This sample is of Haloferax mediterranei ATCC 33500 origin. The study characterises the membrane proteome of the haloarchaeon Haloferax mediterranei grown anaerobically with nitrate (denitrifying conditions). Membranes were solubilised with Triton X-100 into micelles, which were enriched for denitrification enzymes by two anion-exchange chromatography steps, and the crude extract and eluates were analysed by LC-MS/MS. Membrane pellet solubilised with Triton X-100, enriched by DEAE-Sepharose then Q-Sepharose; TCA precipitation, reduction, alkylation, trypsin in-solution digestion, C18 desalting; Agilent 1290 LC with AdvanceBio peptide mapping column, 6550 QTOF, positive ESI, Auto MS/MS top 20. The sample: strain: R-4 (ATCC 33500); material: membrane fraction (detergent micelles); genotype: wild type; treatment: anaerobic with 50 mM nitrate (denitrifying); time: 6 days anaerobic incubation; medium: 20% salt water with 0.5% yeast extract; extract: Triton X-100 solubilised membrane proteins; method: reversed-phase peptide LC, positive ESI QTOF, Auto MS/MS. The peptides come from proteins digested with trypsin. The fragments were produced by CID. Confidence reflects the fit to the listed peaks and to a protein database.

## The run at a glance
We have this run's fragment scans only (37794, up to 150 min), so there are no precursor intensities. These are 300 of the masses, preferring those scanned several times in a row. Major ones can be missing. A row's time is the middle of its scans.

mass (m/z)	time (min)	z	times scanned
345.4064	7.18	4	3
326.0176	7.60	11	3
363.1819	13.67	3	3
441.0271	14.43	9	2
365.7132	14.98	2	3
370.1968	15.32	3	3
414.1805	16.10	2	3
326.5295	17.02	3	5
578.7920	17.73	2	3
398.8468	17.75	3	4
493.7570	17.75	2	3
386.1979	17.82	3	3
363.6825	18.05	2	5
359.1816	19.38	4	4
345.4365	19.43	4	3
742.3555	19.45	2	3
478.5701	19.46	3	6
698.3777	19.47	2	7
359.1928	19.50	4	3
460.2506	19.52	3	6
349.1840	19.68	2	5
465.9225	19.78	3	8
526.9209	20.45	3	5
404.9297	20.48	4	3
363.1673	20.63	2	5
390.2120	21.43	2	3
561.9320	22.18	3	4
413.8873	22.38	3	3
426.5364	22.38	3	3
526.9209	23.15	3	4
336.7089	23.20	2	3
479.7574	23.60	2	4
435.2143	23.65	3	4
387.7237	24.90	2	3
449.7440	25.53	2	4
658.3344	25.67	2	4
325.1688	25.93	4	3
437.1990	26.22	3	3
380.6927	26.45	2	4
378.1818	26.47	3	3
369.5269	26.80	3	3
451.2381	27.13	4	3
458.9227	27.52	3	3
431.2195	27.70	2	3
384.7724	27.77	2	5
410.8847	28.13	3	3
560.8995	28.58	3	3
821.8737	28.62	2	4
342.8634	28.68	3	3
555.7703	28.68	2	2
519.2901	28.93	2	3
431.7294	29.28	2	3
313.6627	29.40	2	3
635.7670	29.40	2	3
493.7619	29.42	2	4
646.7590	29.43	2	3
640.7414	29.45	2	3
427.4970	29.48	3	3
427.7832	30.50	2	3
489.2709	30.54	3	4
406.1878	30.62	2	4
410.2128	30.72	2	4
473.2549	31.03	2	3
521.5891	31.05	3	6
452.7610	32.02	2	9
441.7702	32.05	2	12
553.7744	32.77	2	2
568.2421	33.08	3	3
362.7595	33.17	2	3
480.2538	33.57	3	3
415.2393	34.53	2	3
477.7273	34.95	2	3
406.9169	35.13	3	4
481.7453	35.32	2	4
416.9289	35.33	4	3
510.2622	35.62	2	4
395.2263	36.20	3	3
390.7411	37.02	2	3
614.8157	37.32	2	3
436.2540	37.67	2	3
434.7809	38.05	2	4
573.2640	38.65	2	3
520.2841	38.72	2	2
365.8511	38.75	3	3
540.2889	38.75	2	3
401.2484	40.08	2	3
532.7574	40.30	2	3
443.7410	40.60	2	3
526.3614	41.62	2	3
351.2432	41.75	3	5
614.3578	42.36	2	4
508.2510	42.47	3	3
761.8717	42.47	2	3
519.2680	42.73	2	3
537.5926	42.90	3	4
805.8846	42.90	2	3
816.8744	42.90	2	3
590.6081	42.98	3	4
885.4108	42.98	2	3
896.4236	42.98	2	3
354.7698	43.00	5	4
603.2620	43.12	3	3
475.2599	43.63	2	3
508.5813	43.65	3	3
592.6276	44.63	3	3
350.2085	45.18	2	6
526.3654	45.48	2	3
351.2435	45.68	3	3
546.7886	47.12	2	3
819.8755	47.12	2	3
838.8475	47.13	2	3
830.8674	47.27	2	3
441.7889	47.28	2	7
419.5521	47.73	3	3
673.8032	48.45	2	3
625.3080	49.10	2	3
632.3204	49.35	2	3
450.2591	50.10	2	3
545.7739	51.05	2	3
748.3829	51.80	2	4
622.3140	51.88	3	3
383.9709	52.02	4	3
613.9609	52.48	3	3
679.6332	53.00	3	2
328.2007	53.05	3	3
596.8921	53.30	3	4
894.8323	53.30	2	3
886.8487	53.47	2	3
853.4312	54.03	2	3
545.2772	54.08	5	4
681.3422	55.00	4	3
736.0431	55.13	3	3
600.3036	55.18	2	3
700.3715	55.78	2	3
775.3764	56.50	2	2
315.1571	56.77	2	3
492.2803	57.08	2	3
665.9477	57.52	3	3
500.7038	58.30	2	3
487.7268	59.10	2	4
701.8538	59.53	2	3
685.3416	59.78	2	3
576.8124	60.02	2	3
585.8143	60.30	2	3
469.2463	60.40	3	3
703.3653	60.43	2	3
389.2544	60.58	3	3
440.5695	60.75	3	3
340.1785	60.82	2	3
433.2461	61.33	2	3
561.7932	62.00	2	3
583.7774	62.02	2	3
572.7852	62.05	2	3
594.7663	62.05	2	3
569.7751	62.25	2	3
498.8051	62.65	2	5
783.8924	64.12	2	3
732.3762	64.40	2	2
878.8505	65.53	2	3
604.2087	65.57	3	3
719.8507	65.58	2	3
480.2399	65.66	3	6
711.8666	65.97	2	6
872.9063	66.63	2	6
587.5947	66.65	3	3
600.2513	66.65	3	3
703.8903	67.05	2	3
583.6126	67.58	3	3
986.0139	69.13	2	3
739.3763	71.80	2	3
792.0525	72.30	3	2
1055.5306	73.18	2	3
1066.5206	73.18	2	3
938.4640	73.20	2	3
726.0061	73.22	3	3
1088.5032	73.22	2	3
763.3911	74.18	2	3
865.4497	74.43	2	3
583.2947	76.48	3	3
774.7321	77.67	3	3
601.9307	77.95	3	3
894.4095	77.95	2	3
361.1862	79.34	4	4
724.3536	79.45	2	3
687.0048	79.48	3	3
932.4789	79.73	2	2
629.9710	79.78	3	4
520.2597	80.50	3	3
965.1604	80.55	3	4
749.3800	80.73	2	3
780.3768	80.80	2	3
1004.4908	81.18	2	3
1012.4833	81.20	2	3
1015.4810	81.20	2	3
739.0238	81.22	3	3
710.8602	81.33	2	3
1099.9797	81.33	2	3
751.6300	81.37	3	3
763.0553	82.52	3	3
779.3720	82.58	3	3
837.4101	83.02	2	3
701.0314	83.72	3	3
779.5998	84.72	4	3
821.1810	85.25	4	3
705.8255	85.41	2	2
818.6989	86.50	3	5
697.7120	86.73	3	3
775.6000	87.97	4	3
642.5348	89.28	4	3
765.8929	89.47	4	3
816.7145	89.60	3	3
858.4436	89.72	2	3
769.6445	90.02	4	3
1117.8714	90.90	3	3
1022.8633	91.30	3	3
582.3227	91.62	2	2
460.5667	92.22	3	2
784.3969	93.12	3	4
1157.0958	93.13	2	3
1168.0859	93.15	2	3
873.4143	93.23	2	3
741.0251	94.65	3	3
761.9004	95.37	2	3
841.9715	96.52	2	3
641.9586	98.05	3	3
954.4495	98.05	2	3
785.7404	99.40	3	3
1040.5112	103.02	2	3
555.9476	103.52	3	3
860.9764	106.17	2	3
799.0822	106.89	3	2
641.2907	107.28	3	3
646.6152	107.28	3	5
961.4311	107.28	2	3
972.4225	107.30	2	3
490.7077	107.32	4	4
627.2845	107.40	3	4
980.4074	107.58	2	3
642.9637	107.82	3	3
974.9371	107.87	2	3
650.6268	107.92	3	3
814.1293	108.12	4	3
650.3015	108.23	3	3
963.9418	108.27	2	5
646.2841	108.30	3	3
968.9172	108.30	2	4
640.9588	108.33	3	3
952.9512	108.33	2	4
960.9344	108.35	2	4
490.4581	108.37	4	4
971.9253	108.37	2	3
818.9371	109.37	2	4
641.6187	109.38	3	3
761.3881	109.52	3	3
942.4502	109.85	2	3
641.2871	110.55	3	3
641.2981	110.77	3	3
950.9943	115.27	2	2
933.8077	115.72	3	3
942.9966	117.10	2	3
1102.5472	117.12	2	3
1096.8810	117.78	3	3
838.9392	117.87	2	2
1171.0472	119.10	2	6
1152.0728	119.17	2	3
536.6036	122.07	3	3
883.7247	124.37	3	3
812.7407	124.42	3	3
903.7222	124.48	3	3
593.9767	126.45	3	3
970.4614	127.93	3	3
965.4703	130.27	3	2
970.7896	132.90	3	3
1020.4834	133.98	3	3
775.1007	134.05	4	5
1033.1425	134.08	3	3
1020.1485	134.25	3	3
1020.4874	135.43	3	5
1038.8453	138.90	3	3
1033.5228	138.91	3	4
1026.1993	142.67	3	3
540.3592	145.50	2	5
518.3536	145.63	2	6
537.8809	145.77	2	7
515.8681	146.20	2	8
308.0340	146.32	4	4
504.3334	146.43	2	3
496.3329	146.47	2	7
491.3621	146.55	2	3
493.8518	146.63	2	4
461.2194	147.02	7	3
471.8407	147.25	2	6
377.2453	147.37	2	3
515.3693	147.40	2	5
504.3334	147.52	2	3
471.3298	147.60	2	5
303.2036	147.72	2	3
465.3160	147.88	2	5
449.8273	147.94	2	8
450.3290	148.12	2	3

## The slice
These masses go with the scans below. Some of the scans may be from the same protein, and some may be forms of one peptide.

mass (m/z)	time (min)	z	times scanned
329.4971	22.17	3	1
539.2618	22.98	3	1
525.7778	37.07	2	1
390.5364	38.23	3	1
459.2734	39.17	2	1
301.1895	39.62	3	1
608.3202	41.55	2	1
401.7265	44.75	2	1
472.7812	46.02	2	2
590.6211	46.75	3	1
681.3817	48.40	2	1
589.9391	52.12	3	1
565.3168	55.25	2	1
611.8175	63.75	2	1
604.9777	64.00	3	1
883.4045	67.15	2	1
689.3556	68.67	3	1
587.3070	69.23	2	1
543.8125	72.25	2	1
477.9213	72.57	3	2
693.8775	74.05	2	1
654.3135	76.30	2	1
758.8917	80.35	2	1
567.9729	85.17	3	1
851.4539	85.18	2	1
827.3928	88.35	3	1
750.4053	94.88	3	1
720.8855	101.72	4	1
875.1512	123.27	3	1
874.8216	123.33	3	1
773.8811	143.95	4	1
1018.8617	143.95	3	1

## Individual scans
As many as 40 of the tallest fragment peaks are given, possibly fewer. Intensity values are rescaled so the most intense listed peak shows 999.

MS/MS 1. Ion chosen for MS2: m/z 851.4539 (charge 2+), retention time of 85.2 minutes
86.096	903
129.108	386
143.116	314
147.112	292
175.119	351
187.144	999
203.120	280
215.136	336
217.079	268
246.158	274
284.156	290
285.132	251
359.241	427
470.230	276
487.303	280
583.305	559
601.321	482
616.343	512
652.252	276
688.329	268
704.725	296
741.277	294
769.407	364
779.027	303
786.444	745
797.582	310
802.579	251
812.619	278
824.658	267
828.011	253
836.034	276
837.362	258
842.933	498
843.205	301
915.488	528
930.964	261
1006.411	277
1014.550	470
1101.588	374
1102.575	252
Peak assignments:
- y1 +R, 175.119
- y2 +A, 246.158
- y3 +L, 359.241
- y4 +Q, 487.303
- y5 +E, 616.343
- y7 +GI, 786.444
- y8 +E, 915.488
- y9 +V, 1014.550
- y10 +S, 1101.588
- b2 +TL, 215.136
- b6, 601.321
- b3-H2O, 284.156
- b5-H2O, 470.230
- b6-H2O, 583.305
- b8-H2O, 769.407
- a2, 187.144
- prec-NH3²⁺, 842.933
- immonium L/I, 86.096
ID: TLSGELSVEGIEQLAR
Probability: 99%
Alternative assignments: none found

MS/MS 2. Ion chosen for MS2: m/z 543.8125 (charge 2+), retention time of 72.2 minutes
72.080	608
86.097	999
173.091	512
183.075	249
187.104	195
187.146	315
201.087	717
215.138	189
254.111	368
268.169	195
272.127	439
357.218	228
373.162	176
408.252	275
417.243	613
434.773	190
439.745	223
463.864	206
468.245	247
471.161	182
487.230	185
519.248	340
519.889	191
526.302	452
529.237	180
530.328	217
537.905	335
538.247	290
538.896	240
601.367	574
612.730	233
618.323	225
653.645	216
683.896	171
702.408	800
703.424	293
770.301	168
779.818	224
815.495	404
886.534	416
Peak assignments:
- y3 +LER, 417.243
- y4 +L, 530.328
- y5 +A, 601.367
- y6 +T, 702.408
- y7 +L, 815.495
- y7²⁺, 408.252
- y8 +A, 886.534
- b2 +EA, 201.087
- b3 +A, 272.127
- y8-H2O²⁺, 434.773
- b2-H2O, 183.075
- b3-H2O, 254.111
- b5-H2O, 468.245
- a2, 173.091
- internal LT, 215.138
- immonium L/I, 86.097
ID: EAALTALLER
Probability: 99%
Alternative assignments: none found

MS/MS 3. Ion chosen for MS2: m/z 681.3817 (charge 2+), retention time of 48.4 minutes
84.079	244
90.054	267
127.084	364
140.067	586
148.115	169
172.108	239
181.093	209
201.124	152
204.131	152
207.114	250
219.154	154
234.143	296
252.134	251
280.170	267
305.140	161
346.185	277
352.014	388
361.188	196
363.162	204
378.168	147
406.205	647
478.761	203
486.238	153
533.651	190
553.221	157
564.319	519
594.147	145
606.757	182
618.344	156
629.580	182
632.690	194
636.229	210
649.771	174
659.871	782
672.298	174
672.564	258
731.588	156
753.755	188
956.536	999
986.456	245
Peak assignments:
- y2 +SK, 234.143
- y6, 618.344
- y9 +PIQ, 956.536
- y10²⁺ +K[+43.0058], 564.319
- b3 +AYK[+43.0058], 406.205
- b4-NH3, 486.238
- a2, 207.114
ID: AYK[+43.0058]PIQAEALSK
Probability: 40%
Alternative assignments: other, probability 60%

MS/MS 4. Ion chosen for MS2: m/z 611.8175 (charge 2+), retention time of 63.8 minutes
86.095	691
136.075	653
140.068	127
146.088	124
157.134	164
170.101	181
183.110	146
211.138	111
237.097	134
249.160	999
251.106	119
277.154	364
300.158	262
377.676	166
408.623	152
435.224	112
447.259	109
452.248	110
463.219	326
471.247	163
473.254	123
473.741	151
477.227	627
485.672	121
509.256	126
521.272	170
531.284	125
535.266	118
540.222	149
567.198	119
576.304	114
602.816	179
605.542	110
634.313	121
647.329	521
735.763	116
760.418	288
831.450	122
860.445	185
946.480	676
Peak assignments:
- y4, 477.227
- y6 +GI, 647.329
- y7 +L, 760.418
- y9 +GE, 946.480
- y9²⁺, 473.741
- b2 +YL, 277.154
- b4 +GE, 463.219
- b5 +L, 576.304
- y10-H2O²⁺, 521.272
- a2, 249.160
- a4, 435.224
- prec-H2O²⁺, 602.816
- internal LGE, 300.158
- immonium L/I, 86.095
- immonium Y, 136.075
ID: YLGELGIGMNR
Probability: 90%
Alternative assignments: none found

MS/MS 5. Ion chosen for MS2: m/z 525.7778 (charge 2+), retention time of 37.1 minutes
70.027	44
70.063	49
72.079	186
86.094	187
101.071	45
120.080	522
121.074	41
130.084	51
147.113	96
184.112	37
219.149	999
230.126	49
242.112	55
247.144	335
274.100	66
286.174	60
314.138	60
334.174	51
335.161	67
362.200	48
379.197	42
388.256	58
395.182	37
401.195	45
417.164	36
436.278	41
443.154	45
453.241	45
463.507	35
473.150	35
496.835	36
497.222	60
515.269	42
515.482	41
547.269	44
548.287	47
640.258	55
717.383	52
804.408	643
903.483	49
Peak assignments:
- y1 +K, 147.113
- y4 +AVA, 388.256
- y7 +DDV, 717.383
- y8 +S, 804.408
- y9 +V, 903.483
- b2 +FV, 247.144
- b3 +S, 334.174
- y1-NH3, 130.084
- a2, 219.149
- internal VSDD, 417.164
- immonium V, 72.079
- immonium F, 120.080
ID: FVSDDVAVAK
Probability: 99%
Alternative assignments: none found

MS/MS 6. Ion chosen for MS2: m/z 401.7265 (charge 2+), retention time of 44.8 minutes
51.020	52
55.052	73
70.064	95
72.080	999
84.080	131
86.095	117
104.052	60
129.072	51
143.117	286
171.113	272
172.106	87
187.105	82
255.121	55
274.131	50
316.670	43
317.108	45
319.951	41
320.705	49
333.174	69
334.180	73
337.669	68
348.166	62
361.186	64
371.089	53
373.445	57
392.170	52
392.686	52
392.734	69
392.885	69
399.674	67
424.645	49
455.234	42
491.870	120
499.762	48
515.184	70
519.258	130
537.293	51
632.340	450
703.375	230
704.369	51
Peak assignments:
- y3 +GEK, 333.174
- y4 +W, 519.258
- y5 +L, 632.340
- y5²⁺, 316.670
- y6 +A, 703.375
- b2 +VA, 171.113
- a2, 143.117
- immonium V, 72.080
- immonium K-NH3, 84.080
- immonium L/I, 86.095
ID: VALWGEK
Probability: 50%
Alternative assignments: other, probability 50%

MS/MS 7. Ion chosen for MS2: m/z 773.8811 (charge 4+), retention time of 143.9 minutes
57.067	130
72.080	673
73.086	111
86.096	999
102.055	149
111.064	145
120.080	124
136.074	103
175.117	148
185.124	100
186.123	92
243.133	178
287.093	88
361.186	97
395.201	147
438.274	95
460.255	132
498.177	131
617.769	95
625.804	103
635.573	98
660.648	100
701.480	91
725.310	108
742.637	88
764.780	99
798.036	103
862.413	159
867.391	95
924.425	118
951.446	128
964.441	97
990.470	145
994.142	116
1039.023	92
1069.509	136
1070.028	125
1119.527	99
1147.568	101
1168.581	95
Peak assignments:
- y1 +R, 175.117
- y3 +GE, 361.186
- y4 +V, 460.255
- y7 +C[+57.0215]EL, 862.413
- y10 +TAI, 1147.568
- y18²⁺, 990.470
- y20²⁺ +SA, 1069.509
- y22²⁺ +VV, 1168.581
- b2 +IE, 243.133
- immonium V, 72.080
- immonium L/I, 86.096
- immonium E, 102.055
ID: IEEGDNVVVSAPAVAEDLVTAIC[+57.0215]ELVGER plus a calcium ion in place of two protons (+37.947 Da), site not determined
Probability: 40%
Alternative assignments: other, probability 60%

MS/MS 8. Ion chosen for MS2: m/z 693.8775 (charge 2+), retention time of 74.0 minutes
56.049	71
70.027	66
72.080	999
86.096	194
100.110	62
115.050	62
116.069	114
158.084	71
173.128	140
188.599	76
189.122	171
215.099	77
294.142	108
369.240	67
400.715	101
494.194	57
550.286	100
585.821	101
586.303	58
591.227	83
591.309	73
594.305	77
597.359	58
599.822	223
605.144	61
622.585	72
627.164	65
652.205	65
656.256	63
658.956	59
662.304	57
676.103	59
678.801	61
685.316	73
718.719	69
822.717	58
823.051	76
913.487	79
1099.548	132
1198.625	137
Peak assignments:
- y2 +VA, 189.122
- b7²⁺, 400.715
- b8 +L, 913.487
- b10 +GE, 1099.548
- b10²⁺, 550.286
- b11 +V, 1198.625
- b11²⁺, 599.822
- b11-NH3²⁺, 591.309
- immonium V, 72.080
- immonium L/I, 86.096
ID: KETVQDVLGEVVA
Probability: 90%
Alternative assignments: none found

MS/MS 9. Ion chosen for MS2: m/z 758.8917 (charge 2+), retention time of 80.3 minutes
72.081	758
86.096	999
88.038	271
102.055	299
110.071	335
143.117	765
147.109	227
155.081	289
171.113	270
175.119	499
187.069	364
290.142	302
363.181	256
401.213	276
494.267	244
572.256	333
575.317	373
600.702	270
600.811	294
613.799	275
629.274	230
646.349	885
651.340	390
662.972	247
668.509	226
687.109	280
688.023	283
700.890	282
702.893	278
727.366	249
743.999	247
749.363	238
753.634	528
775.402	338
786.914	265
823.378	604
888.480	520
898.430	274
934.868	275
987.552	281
Peak assignments:
- y1 +R, 175.119
- y2 +D, 290.142
- y5 +TLA, 575.317
- y6 +A, 646.349
- y7 +E, 775.402
- y8 +L, 888.480
- y9 +V, 987.552
- b2 +GL, 171.113
- b6, 629.274
- a2, 143.117
- immonium V, 72.081
- immonium L/I, 86.096
- immonium E, 102.055
ID: GLEDDVLEATLADR
Probability: 90%
Alternative assignments: none found

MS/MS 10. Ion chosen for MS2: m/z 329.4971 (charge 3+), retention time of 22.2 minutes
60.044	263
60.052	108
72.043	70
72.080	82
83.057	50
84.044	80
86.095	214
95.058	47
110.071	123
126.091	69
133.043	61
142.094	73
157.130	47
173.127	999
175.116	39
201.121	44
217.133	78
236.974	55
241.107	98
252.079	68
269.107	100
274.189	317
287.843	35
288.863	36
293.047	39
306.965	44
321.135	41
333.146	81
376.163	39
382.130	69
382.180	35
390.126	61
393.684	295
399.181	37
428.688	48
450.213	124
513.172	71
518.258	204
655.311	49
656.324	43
Peak assignments:
- y1 +R, 175.116
- y2 +V, 274.189
- y4 +ED, 518.258
- y5 +H, 655.311
- y6²⁺ +M, 393.684
- b2 +SL, 201.121
- a1, 60.044
- a2, 173.127
- internal MH, 269.107
- internal MHED, 513.172
- immonium V, 72.080
- immonium E-H2O, 84.044
- immonium L/I, 86.095
- immonium H, 110.071
ID: SLMHEDVR
Probability: 95%
Alternative assignments: none found

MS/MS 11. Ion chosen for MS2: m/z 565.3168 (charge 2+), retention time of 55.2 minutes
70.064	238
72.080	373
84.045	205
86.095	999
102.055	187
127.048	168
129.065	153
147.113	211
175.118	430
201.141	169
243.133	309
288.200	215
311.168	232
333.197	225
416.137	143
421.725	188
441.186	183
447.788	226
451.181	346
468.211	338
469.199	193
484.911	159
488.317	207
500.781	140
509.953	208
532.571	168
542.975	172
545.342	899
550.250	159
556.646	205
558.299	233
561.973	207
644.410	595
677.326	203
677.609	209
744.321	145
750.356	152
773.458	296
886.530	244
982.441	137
Peak assignments:
- y1 +R, 175.118
- y2 +L, 288.200
- y4 +TV, 488.317
- y5 +G, 545.342
- y6 +V, 644.410
- y7 +E, 773.458
- y8 +L, 886.530
- b4-H2O, 468.211
- b4-NH3, 469.199
- a1, 102.055
- internal LE, 243.133
- immonium V, 72.080
- immonium E-H2O, 84.045
- immonium L/I, 86.095
ID: ENLEVGTVLR
Probability: 99%
Alternative assignments: none found

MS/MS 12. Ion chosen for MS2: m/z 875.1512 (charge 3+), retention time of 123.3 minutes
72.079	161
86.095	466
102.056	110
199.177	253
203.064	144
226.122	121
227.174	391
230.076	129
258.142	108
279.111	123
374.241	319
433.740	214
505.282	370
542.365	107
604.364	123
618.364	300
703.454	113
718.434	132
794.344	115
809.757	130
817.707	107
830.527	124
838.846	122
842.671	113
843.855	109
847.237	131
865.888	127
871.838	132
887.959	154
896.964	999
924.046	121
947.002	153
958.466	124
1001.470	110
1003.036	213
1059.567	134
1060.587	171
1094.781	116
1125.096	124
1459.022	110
Peak assignments:
- y17²⁺, 896.964
- y19²⁺ +LV, 1003.036
- y20²⁺ +I, 1059.567
- y21²⁺ +M, 1125.096
- b2 +LL, 227.174
- b3 +F, 374.241
- b4 +M, 505.282
- b5 +I, 618.364
- b7 +LV, 830.527
- y17-H2O²⁺, 887.959
- a2, 199.177
- immonium V, 72.079
- immonium L/I, 86.095
- immonium E, 102.056
ID: LLFMILVPAEGGEDHLQILSALSR as its M+1 isotope
Probability: 60%
Alternative assignments: other, probability 40%

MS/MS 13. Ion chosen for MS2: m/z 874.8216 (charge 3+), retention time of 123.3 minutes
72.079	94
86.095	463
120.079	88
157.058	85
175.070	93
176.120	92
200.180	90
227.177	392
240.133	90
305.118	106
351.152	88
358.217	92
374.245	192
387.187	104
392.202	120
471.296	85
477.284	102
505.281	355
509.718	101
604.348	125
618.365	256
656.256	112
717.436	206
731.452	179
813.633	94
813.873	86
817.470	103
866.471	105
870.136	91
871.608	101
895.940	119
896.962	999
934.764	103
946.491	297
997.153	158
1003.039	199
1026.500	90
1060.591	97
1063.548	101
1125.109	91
Peak assignments:
- y17²⁺, 896.962
- y18²⁺ +V, 946.491
- y19²⁺ +L, 1003.039
- y21²⁺ +MI, 1125.109
- b2 +LL, 227.177
- b3 +F, 374.245
- b4 +M, 505.281
- b5 +I, 618.365
- b6 +L, 731.452
- internal MIL, 358.217
- internal LFM, 392.202
- immonium V, 72.079
- immonium L/I, 86.095
- immonium F, 120.079
ID: LLFMILVPAEGGEDHLQILSALSR
Probability: 90%
Alternative assignments: none found

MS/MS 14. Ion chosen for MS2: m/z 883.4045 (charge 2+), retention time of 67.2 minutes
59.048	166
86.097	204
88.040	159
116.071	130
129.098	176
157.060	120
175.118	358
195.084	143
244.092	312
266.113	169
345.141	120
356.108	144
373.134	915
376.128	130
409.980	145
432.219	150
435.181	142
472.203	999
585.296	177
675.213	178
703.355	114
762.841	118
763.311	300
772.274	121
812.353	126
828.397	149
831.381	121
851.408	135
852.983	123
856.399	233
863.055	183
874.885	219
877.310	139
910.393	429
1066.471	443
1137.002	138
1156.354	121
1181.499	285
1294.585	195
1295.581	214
Peak assignments:
- y1 +R, 175.118
- y4 +EGA, 432.219
- y7 +DTD, 763.311
- y8 +F, 910.393
- y10 +GV, 1066.471
- y11 +D, 1181.499
- y12 +L, 1294.585
- b2 +NE, 244.092
- b3 +E, 373.134
- b4 +V, 472.203
- b5 +L, 585.296
- b8 +DGV, 856.399
- b3-NH3, 356.108
- a3, 345.141
- prec-NH3²⁺, 874.885
- immonium L/I, 86.097
- immonium D, 88.040
- y12 iso1, 1295.581
ID: NEEVLDGVFDTDEGAR
Probability: 99%
Alternative assignments: none found

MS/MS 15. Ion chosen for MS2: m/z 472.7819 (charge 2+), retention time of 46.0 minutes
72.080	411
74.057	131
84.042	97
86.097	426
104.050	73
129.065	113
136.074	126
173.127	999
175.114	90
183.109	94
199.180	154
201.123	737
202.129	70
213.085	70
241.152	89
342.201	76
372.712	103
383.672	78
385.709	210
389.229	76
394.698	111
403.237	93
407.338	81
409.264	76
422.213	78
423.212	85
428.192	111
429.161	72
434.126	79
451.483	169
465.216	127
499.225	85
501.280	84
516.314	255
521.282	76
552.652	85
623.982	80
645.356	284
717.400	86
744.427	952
Peak assignments:
- y3 +VER, 403.237
- y4 +L, 516.314
- y5 +E, 645.356
- y6 +V, 744.427
- y6²⁺, 372.712
- b2 +TV, 201.123
- a2, 173.127
- internal VEL, 342.201
- immonium V, 72.080
- immonium L/I, 86.097
- b2 iso1, 202.129
ID: TVVELVER
Probability: 90%
Alternative assignments: none found

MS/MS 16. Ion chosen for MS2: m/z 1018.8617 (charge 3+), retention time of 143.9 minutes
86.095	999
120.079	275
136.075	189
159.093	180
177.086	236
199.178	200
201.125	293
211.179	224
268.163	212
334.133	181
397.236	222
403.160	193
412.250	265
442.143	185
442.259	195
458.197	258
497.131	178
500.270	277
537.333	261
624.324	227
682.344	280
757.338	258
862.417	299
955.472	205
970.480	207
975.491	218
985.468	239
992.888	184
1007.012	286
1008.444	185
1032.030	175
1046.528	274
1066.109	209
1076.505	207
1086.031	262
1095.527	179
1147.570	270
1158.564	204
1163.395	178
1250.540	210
Peak assignments:
- y7, 862.417
- y8 +I, 975.491
- y9 +A, 1046.528
- y10 +T, 1147.570
- y19²⁺, 1007.012
- b7, 757.338
- b9 +VV, 955.472
- b11-H2O, 1095.527
- internal PAV, 268.163
- immonium L/I, 86.095
ID: IEEGDNVVVSAPAVAEDLVTAIC[+57.0215]ELVGER
Probability: 90%
Alternative assignments: none found

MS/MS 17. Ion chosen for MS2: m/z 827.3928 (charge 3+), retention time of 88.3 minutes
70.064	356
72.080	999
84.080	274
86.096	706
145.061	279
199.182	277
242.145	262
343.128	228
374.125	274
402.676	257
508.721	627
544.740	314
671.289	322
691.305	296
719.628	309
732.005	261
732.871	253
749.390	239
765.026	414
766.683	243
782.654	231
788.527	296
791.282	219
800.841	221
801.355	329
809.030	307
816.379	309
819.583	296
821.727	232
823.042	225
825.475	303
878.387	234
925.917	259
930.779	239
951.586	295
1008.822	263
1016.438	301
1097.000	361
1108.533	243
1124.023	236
Peak assignments: nothing assigned
ID: not identified

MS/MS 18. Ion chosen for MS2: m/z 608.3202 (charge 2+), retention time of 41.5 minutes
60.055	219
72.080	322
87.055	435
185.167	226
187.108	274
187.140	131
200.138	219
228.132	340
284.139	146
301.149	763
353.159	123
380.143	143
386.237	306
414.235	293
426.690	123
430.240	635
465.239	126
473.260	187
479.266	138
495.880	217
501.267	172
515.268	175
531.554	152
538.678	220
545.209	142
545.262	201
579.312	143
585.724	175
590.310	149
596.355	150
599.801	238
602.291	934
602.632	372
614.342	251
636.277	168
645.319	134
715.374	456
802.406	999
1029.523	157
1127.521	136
Peak assignments:
- y4, 430.240
- y5 +D, 545.262
- y6 +G, 602.291
- y7 +I, 715.374
- y8 +S, 802.406
- y10 +NL, 1029.523
- y10²⁺, 515.268
- b2 +VS, 187.108
- b3 +N, 301.149
- b4 +L, 414.235
- b5 +S, 501.267
- b6 +I, 614.342
- a4, 386.237
- prec-NH3²⁺, 599.801
- internal NL-CO, 200.138
- internal NL, 228.132
- immonium V, 72.080
- immonium N, 87.055
ID: VSNLSIGDPTGR
Probability: 99%
Alternative assignments: none found

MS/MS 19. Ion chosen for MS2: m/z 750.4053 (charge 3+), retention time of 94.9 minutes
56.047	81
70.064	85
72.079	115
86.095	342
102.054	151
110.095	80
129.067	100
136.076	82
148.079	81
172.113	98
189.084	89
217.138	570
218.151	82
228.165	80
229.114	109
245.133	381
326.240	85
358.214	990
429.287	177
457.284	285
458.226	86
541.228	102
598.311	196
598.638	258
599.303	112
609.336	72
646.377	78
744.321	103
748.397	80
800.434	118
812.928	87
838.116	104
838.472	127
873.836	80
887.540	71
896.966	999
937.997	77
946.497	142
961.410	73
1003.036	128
Against scan 13, the neutral mass is about 373.25 Da lighter. Shared peaks include that scan's y17²⁺, y18²⁺ and y19²⁺.
Peak assignments:
- y6, 646.377
- y8 +QI, 887.540
- y14²⁺, 748.397
- y15²⁺ +E, 812.928
- y17²⁺ +PA, 896.966
- y18²⁺ +V, 946.497
- y19²⁺ +L, 1003.036
- b2 +MI, 245.133
- b3 +L, 358.214
- b4 +V, 457.284
- b18²⁺, 937.997
- a2, 217.138
- a4, 429.287
- internal PAEGGE, 541.228
- immonium P, 70.064
- immonium V, 72.079
- immonium L/I, 86.095
- immonium E, 102.054
ID: MILVPAEGGEDHLQILSALSR
Probability: 90%
Alternative assignments: none found

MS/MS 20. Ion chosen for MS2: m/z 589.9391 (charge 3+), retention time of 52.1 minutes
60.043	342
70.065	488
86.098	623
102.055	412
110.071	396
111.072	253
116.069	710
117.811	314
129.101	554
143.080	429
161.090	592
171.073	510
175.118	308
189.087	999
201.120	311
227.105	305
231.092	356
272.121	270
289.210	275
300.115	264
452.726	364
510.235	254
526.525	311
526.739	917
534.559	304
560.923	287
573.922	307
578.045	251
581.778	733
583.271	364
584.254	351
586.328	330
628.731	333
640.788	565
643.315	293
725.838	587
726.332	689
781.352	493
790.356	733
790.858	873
Peak assignments:
- y1 +R, 175.118
- y5, 586.328
- y10²⁺, 583.271
- y11²⁺ +D, 640.788
- y13²⁺ +GI, 725.838
- y14²⁺ +E, 790.356
- y15³⁺ +T, 560.923
- b2 +ST, 189.087
- y14-H2O²⁺, 781.352
- b2-H2O, 171.073
- b3-H2O, 300.115
- a2, 161.090
- prec-NH3³⁺, 584.254
- immonium P, 70.065
- immonium L/I, 86.098
- immonium E, 102.055
- y14²⁺ iso1, 790.858
ID: STEGIDFDAMDDKPAR
Probability: 90%
Alternative assignments: none found

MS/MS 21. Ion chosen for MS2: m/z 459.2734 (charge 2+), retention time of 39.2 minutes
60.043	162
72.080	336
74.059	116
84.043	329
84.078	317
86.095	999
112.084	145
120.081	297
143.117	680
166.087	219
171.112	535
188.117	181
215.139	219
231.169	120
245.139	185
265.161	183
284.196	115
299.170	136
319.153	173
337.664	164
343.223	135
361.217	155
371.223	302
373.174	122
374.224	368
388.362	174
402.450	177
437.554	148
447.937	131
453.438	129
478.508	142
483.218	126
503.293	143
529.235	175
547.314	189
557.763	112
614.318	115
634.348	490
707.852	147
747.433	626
Peak assignments:
- y3 +VSR, 361.217
- y5 +SV, 547.314
- y6 +S, 634.348
- y7 +L, 747.433
- y7²⁺, 374.224
- b2 +AV, 171.112
- b3 +L, 284.196
- b4 +S, 371.223
- y5-H2O²⁺, 265.161
- a2, 143.117
- immonium V, 72.080
- immonium L/I, 86.095
ID: AVLSSVVSR
Probability: 98%
Alternative assignments: none found

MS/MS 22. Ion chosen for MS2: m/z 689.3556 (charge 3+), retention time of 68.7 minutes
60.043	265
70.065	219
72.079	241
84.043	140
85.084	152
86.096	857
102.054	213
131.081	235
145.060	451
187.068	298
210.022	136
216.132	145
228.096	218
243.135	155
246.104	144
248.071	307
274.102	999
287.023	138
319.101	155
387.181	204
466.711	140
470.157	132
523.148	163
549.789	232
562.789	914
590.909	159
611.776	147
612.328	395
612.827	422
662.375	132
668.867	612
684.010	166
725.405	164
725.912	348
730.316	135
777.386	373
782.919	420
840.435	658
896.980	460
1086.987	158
Peak assignments:
- y10²⁺, 562.789
- y11²⁺ +V, 612.328
- y12²⁺ +L, 668.867
- y13²⁺ +L, 725.405
- y14²⁺ +D, 782.919
- y15²⁺ +D, 840.435
- y16²⁺ +L, 896.980
- b2 +SG, 145.060
- b3 +E, 274.102
- b4 +L, 387.181
- b7 +DDL, 730.316
- b10²⁺ +LVR, 549.789
- a1, 60.043
- a3, 246.104
- internal GE, 187.068
- internal EL, 243.135
- immonium P, 70.065
- immonium V, 72.079
- immonium E-H2O, 84.043
- immonium L/I, 86.096
- immonium E, 102.054
- y11²⁺ iso1, 612.827
ID: SGELDDLLVRPNEEVAPGR
Probability: 99%
Alternative assignments: none found

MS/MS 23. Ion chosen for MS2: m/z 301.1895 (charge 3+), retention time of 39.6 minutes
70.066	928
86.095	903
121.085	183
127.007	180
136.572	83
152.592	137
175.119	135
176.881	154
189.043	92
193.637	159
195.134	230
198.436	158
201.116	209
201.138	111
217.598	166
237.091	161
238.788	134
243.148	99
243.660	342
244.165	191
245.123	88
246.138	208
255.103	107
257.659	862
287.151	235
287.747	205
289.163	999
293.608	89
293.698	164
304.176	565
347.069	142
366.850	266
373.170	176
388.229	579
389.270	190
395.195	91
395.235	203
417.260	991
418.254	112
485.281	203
Peak assignments:
- y1 +R, 175.119
- y2 +N, 289.163
- y3 +V, 388.229
- y4 +P, 485.281
- y4²⁺, 243.148
- b2 +FR, 304.176
- b2²⁺, 152.592
- b3 +I, 417.260
- b4²⁺ +P, 257.659
- y2-NH3²⁺, 136.572
- b2-NH3, 287.151
- a3, 389.270
- immonium P, 70.066
- immonium L/I, 86.095
ID: FRIPVNR
Probability: 90%
Alternative assignments: none found

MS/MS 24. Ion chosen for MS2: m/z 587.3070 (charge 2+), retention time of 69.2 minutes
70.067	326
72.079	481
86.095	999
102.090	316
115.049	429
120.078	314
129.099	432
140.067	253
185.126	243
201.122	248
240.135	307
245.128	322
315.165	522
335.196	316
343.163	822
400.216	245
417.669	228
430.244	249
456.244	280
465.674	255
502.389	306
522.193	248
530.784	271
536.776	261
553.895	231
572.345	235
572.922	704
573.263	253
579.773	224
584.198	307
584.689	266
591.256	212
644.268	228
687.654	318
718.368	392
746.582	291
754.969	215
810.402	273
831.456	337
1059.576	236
Peak assignments: nothing assigned
ID: no confident match

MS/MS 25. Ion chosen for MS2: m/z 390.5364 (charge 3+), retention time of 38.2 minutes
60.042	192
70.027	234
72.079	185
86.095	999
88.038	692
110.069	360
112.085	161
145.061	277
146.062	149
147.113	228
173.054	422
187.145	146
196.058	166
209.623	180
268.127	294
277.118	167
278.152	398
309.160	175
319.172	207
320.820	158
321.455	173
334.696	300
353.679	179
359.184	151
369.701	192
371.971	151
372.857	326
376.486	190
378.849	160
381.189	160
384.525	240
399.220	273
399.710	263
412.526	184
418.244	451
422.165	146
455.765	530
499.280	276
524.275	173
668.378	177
Peak assignments:
- y3 +GSR, 319.172
- y4 +V, 418.244
- y4²⁺, 209.623
- y5²⁺ +H, 278.152
- y6 +L, 668.378
- y6²⁺, 334.696
- y7²⁺ +E, 399.220
- y8²⁺ +L, 455.765
- y9²⁺ +S, 499.280
- b2 +DG, 173.054
- a2, 145.061
- prec-H2O³⁺, 384.525
- internal HVGS, 381.189
- immonium V, 72.079
- immonium L/I, 86.095
- immonium H, 110.069
ID: DGSLELHVGSR
Probability: 99%
Alternative assignments: none found

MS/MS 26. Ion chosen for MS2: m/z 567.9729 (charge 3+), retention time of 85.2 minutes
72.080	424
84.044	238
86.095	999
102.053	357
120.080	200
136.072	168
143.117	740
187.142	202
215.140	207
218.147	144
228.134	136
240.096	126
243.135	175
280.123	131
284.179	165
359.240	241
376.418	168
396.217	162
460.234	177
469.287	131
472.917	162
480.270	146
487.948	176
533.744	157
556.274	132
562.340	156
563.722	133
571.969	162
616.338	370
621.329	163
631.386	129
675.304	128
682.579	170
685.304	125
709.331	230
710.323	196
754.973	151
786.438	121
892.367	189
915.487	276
The same neutral mass as scan 1, at another charge and at about the same time. Recurring here: that scan's b2, y3, y5, y7 and y8.
Peak assignments:
- y3 +LAR, 359.240
- y5 +EQ, 616.338
- y7 +GI, 786.438
- y8 +E, 915.487
- b2 +TL, 215.140
- y4-H2O, 469.287
- a2, 187.142
- immonium V, 72.080
- immonium E-H2O, 84.044
- immonium L/I, 86.095
- immonium E, 102.053
ID: TLSGELSVEGIEQLAR
Probability: 90%
Alternative assignments: none found

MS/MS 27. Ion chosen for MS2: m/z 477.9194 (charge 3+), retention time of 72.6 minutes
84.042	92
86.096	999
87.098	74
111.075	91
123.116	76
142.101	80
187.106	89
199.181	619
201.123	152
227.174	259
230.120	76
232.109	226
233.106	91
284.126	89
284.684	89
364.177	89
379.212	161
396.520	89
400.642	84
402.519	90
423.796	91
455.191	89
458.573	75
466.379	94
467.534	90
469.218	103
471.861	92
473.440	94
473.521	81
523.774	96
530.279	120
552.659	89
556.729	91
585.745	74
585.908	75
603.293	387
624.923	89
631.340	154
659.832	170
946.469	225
Peak assignments:
- y4, 530.279
- y5 +T, 631.340
- y8 +DSL, 946.469
- y10²⁺ +C[+57.0215]V, 603.293
- y11²⁺ +L, 659.832
- b2 +LL, 227.174
- a2, 199.181
- internal SL, 201.123
- immonium L/I, 86.096
- immonium L/I iso1, 87.098
ID: LLC[+57.0215]VDSLTAHFR
Probability: 90%
Alternative assignments: none found

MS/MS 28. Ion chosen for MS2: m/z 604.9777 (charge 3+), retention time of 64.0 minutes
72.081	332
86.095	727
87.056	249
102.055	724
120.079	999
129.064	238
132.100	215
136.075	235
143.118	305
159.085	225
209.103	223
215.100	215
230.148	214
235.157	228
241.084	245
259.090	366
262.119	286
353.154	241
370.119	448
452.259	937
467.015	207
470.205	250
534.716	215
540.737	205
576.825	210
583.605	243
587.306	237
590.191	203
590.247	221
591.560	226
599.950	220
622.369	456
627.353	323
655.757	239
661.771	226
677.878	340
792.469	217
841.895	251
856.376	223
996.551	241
Peak assignments:
- y4, 452.259
- y6 +GI, 622.369
- y8 +GI, 792.469
- y10 +GF, 996.551
- y12²⁺ +GV, 576.825
- y13²⁺ +T, 627.353
- y14²⁺ +T, 677.878
- b2 +EE, 259.090
- b2-H2O, 241.084
- b3-H2O, 370.119
- b9-H2O, 856.376
- a1, 102.055
- internal HA, 209.103
- internal GFG, 262.119
- immonium V, 72.081
- immonium L/I, 86.095
- immonium F, 120.079
ID: EEEATTGVGFGIGIPHAK
Probability: 90%
Alternative assignments: none found

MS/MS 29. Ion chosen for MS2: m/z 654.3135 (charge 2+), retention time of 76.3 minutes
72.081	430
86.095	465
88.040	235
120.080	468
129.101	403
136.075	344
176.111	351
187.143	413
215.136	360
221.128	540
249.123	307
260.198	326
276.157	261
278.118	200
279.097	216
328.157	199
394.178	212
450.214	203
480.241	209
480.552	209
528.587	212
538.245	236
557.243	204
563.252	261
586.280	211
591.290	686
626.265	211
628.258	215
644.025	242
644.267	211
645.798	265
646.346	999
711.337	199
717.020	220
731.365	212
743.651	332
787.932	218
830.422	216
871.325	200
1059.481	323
Peak assignments:
- y2 +EK, 276.157
- y4 +FD, 538.245
- y8, 1059.481
- b2 +FT, 249.123
- y1-H2O, 129.101
- b3-H2O, 394.178
- a2, 221.128
- prec-NH3²⁺, 645.798
- immonium L/I, 86.095
- immonium D, 88.040
- immonium F, 120.080
- immonium Y, 136.075
ID: FTYNMLFDEK
Probability: 90%
Alternative assignments: none found

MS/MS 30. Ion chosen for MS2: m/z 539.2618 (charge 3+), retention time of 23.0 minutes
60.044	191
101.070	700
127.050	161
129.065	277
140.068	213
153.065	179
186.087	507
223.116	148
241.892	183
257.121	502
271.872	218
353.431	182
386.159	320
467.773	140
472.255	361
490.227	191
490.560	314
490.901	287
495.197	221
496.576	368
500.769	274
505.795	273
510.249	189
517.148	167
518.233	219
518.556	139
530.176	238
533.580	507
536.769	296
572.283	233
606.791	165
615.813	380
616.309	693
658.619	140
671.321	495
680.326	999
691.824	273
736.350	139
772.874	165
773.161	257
Peak assignments:
- y8²⁺, 472.255
- y9²⁺ +E, 536.769
- y10²⁺ +A, 572.283
- y11²⁺ +S, 615.813
- y12²⁺ +E, 680.326
- y13³⁺ +Q, 496.576
- y14²⁺ +G, 772.874
- b2 +AG, 129.065
- b3 +Q, 257.121
- y11-H2O²⁺, 606.791
- y12-H2O²⁺, 671.321
- a2, 101.070
- prec-NH3³⁺, 533.580
- internal GQ, 186.087
- immonium S, 60.044
ID: AGQESAEGDELPTRR
Probability: 99%
Alternative assignments: none found

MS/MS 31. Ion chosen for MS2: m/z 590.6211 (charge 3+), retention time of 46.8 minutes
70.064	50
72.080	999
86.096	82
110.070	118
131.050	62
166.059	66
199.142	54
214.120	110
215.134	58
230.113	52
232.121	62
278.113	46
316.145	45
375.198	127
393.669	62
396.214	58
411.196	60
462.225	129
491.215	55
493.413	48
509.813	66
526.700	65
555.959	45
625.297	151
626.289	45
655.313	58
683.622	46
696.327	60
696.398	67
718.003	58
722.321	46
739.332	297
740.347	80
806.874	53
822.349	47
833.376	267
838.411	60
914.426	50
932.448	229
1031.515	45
Peak assignments:
- y3 +AER, 375.198
- y4 +S, 462.225
- y5 +Y, 625.297
- y6 +N, 739.332
- y7 +V, 838.411
- b7, 833.376
- b8 +V, 932.448
- b9 +V, 1031.515
- y6-NH3, 722.321
- y7-NH3²⁺, 411.196
- b8-H2O, 914.426
- internal VV, 199.142
- internal VN, 214.120
- internal NY, 278.113
- immonium V, 72.080
ID: VRFEDGEVVNYSAER
Probability: 90%
Alternative assignments: none found

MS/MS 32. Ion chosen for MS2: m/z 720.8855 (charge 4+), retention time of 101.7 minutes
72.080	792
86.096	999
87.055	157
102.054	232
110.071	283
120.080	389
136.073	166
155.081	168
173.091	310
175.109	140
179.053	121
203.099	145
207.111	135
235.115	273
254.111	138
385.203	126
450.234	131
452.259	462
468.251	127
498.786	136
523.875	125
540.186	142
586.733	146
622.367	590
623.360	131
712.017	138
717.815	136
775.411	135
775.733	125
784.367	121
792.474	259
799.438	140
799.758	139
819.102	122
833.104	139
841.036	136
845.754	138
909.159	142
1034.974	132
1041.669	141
Against scan 28, this peptide measures about 1067.60 Da heavier. Shared peaks include that scan's y4, y6 and y8.
Peak assignments:
- y4, 452.259
- y6 +GI, 622.367
- y8 +GI, 792.474
- y10²⁺ +GF, 498.786
- y22³⁺, 775.411
- b4, 385.203
- b3-H2O, 254.111
- b5-H2O, 468.251
- a1, 102.054
- a2, 173.091
- immonium V, 72.080
- immonium L/I, 86.096
- immonium H, 110.071
- immonium F, 120.080
ID: EAALTALLEREEEATTGVGFGIGIPHAK
Probability: 60%
Alternative assignments: other, probability 40%

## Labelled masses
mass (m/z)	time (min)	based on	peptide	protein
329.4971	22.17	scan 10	SLMHEDVR	ptsA
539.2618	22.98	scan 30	AGQESAEGDELPTRR	SgcJ/EcaC family oxidoreductase (I3R953)
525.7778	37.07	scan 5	FVSDDVAVAK	SgcJ/EcaC family oxidoreductase (I3R953)
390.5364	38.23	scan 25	DGSLELHVGSR	rpaB
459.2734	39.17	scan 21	AVLSSVVSR	mscS
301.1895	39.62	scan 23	FRIPVNR	Photosystem reaction center subunit H (I3R689)
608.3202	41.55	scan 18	VSNLSIGDPTGR	rpaB
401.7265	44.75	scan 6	VALWGEK (uncertain)	rpaB, if the peptide is right
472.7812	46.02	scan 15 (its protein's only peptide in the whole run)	TVVELVER	gvpO (rests on one peptide)
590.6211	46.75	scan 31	VRFEDGEVVNYSAER	pepB
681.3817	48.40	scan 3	AYK[+43.0058]PIQAEALSK (only a guess)	pepB, if the peptide is right
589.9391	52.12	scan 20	STEGIDFDAMDDKPAR	ptsA
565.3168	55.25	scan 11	ENLEVGTVLR	rpaB
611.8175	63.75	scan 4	YLGELGIGMNR	pepB
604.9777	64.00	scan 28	EEEATTGVGFGIGIPHAK	ptsA
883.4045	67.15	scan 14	NEEVLDGVFDTDEGAR	pepB
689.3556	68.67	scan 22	SGELDDLLVRPNEEVAPGR	Photosystem reaction center subunit H (I3R689)
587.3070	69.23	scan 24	not assigned	-
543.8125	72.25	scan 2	EAALTALLER	ptsA
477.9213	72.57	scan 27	LLC[+57.0215]VDSLTAHFR	recA
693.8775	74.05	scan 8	KETVQDVLGEVVA	ptsA
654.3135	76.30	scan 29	FTYNMLFDEK	pepB
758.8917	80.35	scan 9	GLEDDVLEATLADR	recA
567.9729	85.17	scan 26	TLSGELSVEGIEQLAR	mscS
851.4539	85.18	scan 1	TLSGELSVEGIEQLAR	mscS
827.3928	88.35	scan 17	not assigned	-
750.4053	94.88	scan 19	MILVPAEGGEDHLQILSALSR	ptsA
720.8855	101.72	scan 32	EAALTALLEREEEATTGVGFGIGIPHAK (uncertain)	ptsA, if the peptide is right
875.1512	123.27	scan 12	LLFMILVPAEGGEDHLQILSALSR as its M+1 isotope (uncertain)	ptsA, if the peptide is right
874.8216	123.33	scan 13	LLFMILVPAEGGEDHLQILSALSR	ptsA
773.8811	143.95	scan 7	IEEGDNVVVSAPAVAEDLVTAIC[+57.0215]ELVGER with a calcium ion in place of two protons (+37.947 Da) (unlocalised) (only a guess)	pepB, if the peptide is right
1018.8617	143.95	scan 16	IEEGDNVVVSAPAVAEDLVTAIC[+57.0215]ELVGER	pepB

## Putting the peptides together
- Scans 1, 21 and 26: 2 peptides of Mechanosensitive ion channel (mscS, I3R3T0). These scans cover residues 51-59 and 284-299 of its 302 residues.
- Scans 2, 8, 10, 13, 19, 20 and 28: 7 peptides of PTS fructose transporter subunit IIA (ptsA, I3R4V9). These scans cover residues 45-72, 86-133 and 142-154 of its 154 residues. Scans 12 and 32 may belong here too.
- Scans 4, 14, 16, 29 and 31: 5 peptides of Aminopeptidase (pepB, I3R178). These scans cover residues 19-47, 245-286 and 291-300 of its 361 residues. Scans 3 and 7 may belong here too.
- Scans 5 and 30: 2 peptides of SgcJ/EcaC family oxidoreductase (HFX_4069, I3R953). These scans cover residues 84-93 and 99-113 of its 145 residues.
- Scans 9 and 27: 2 peptides of DNA repair and recombination protein RadA (recA, I3R0U8). These scans cover residues 157-170 and 227-238 of its 343 residues.
- Scans 11, 18 and 25: 3 peptides of Replication factor A (rpaB, I3R1W3). These scans cover residues 118-127, 199-210 and 243-253 of its 487 residues. Scan 6 may belong here too.
- Scans 22 and 23: 2 peptides of Photosystem reaction center subunit H (HFX_2057, I3R689). These scans cover residues 34-52 and 63-69 of its 81 residues.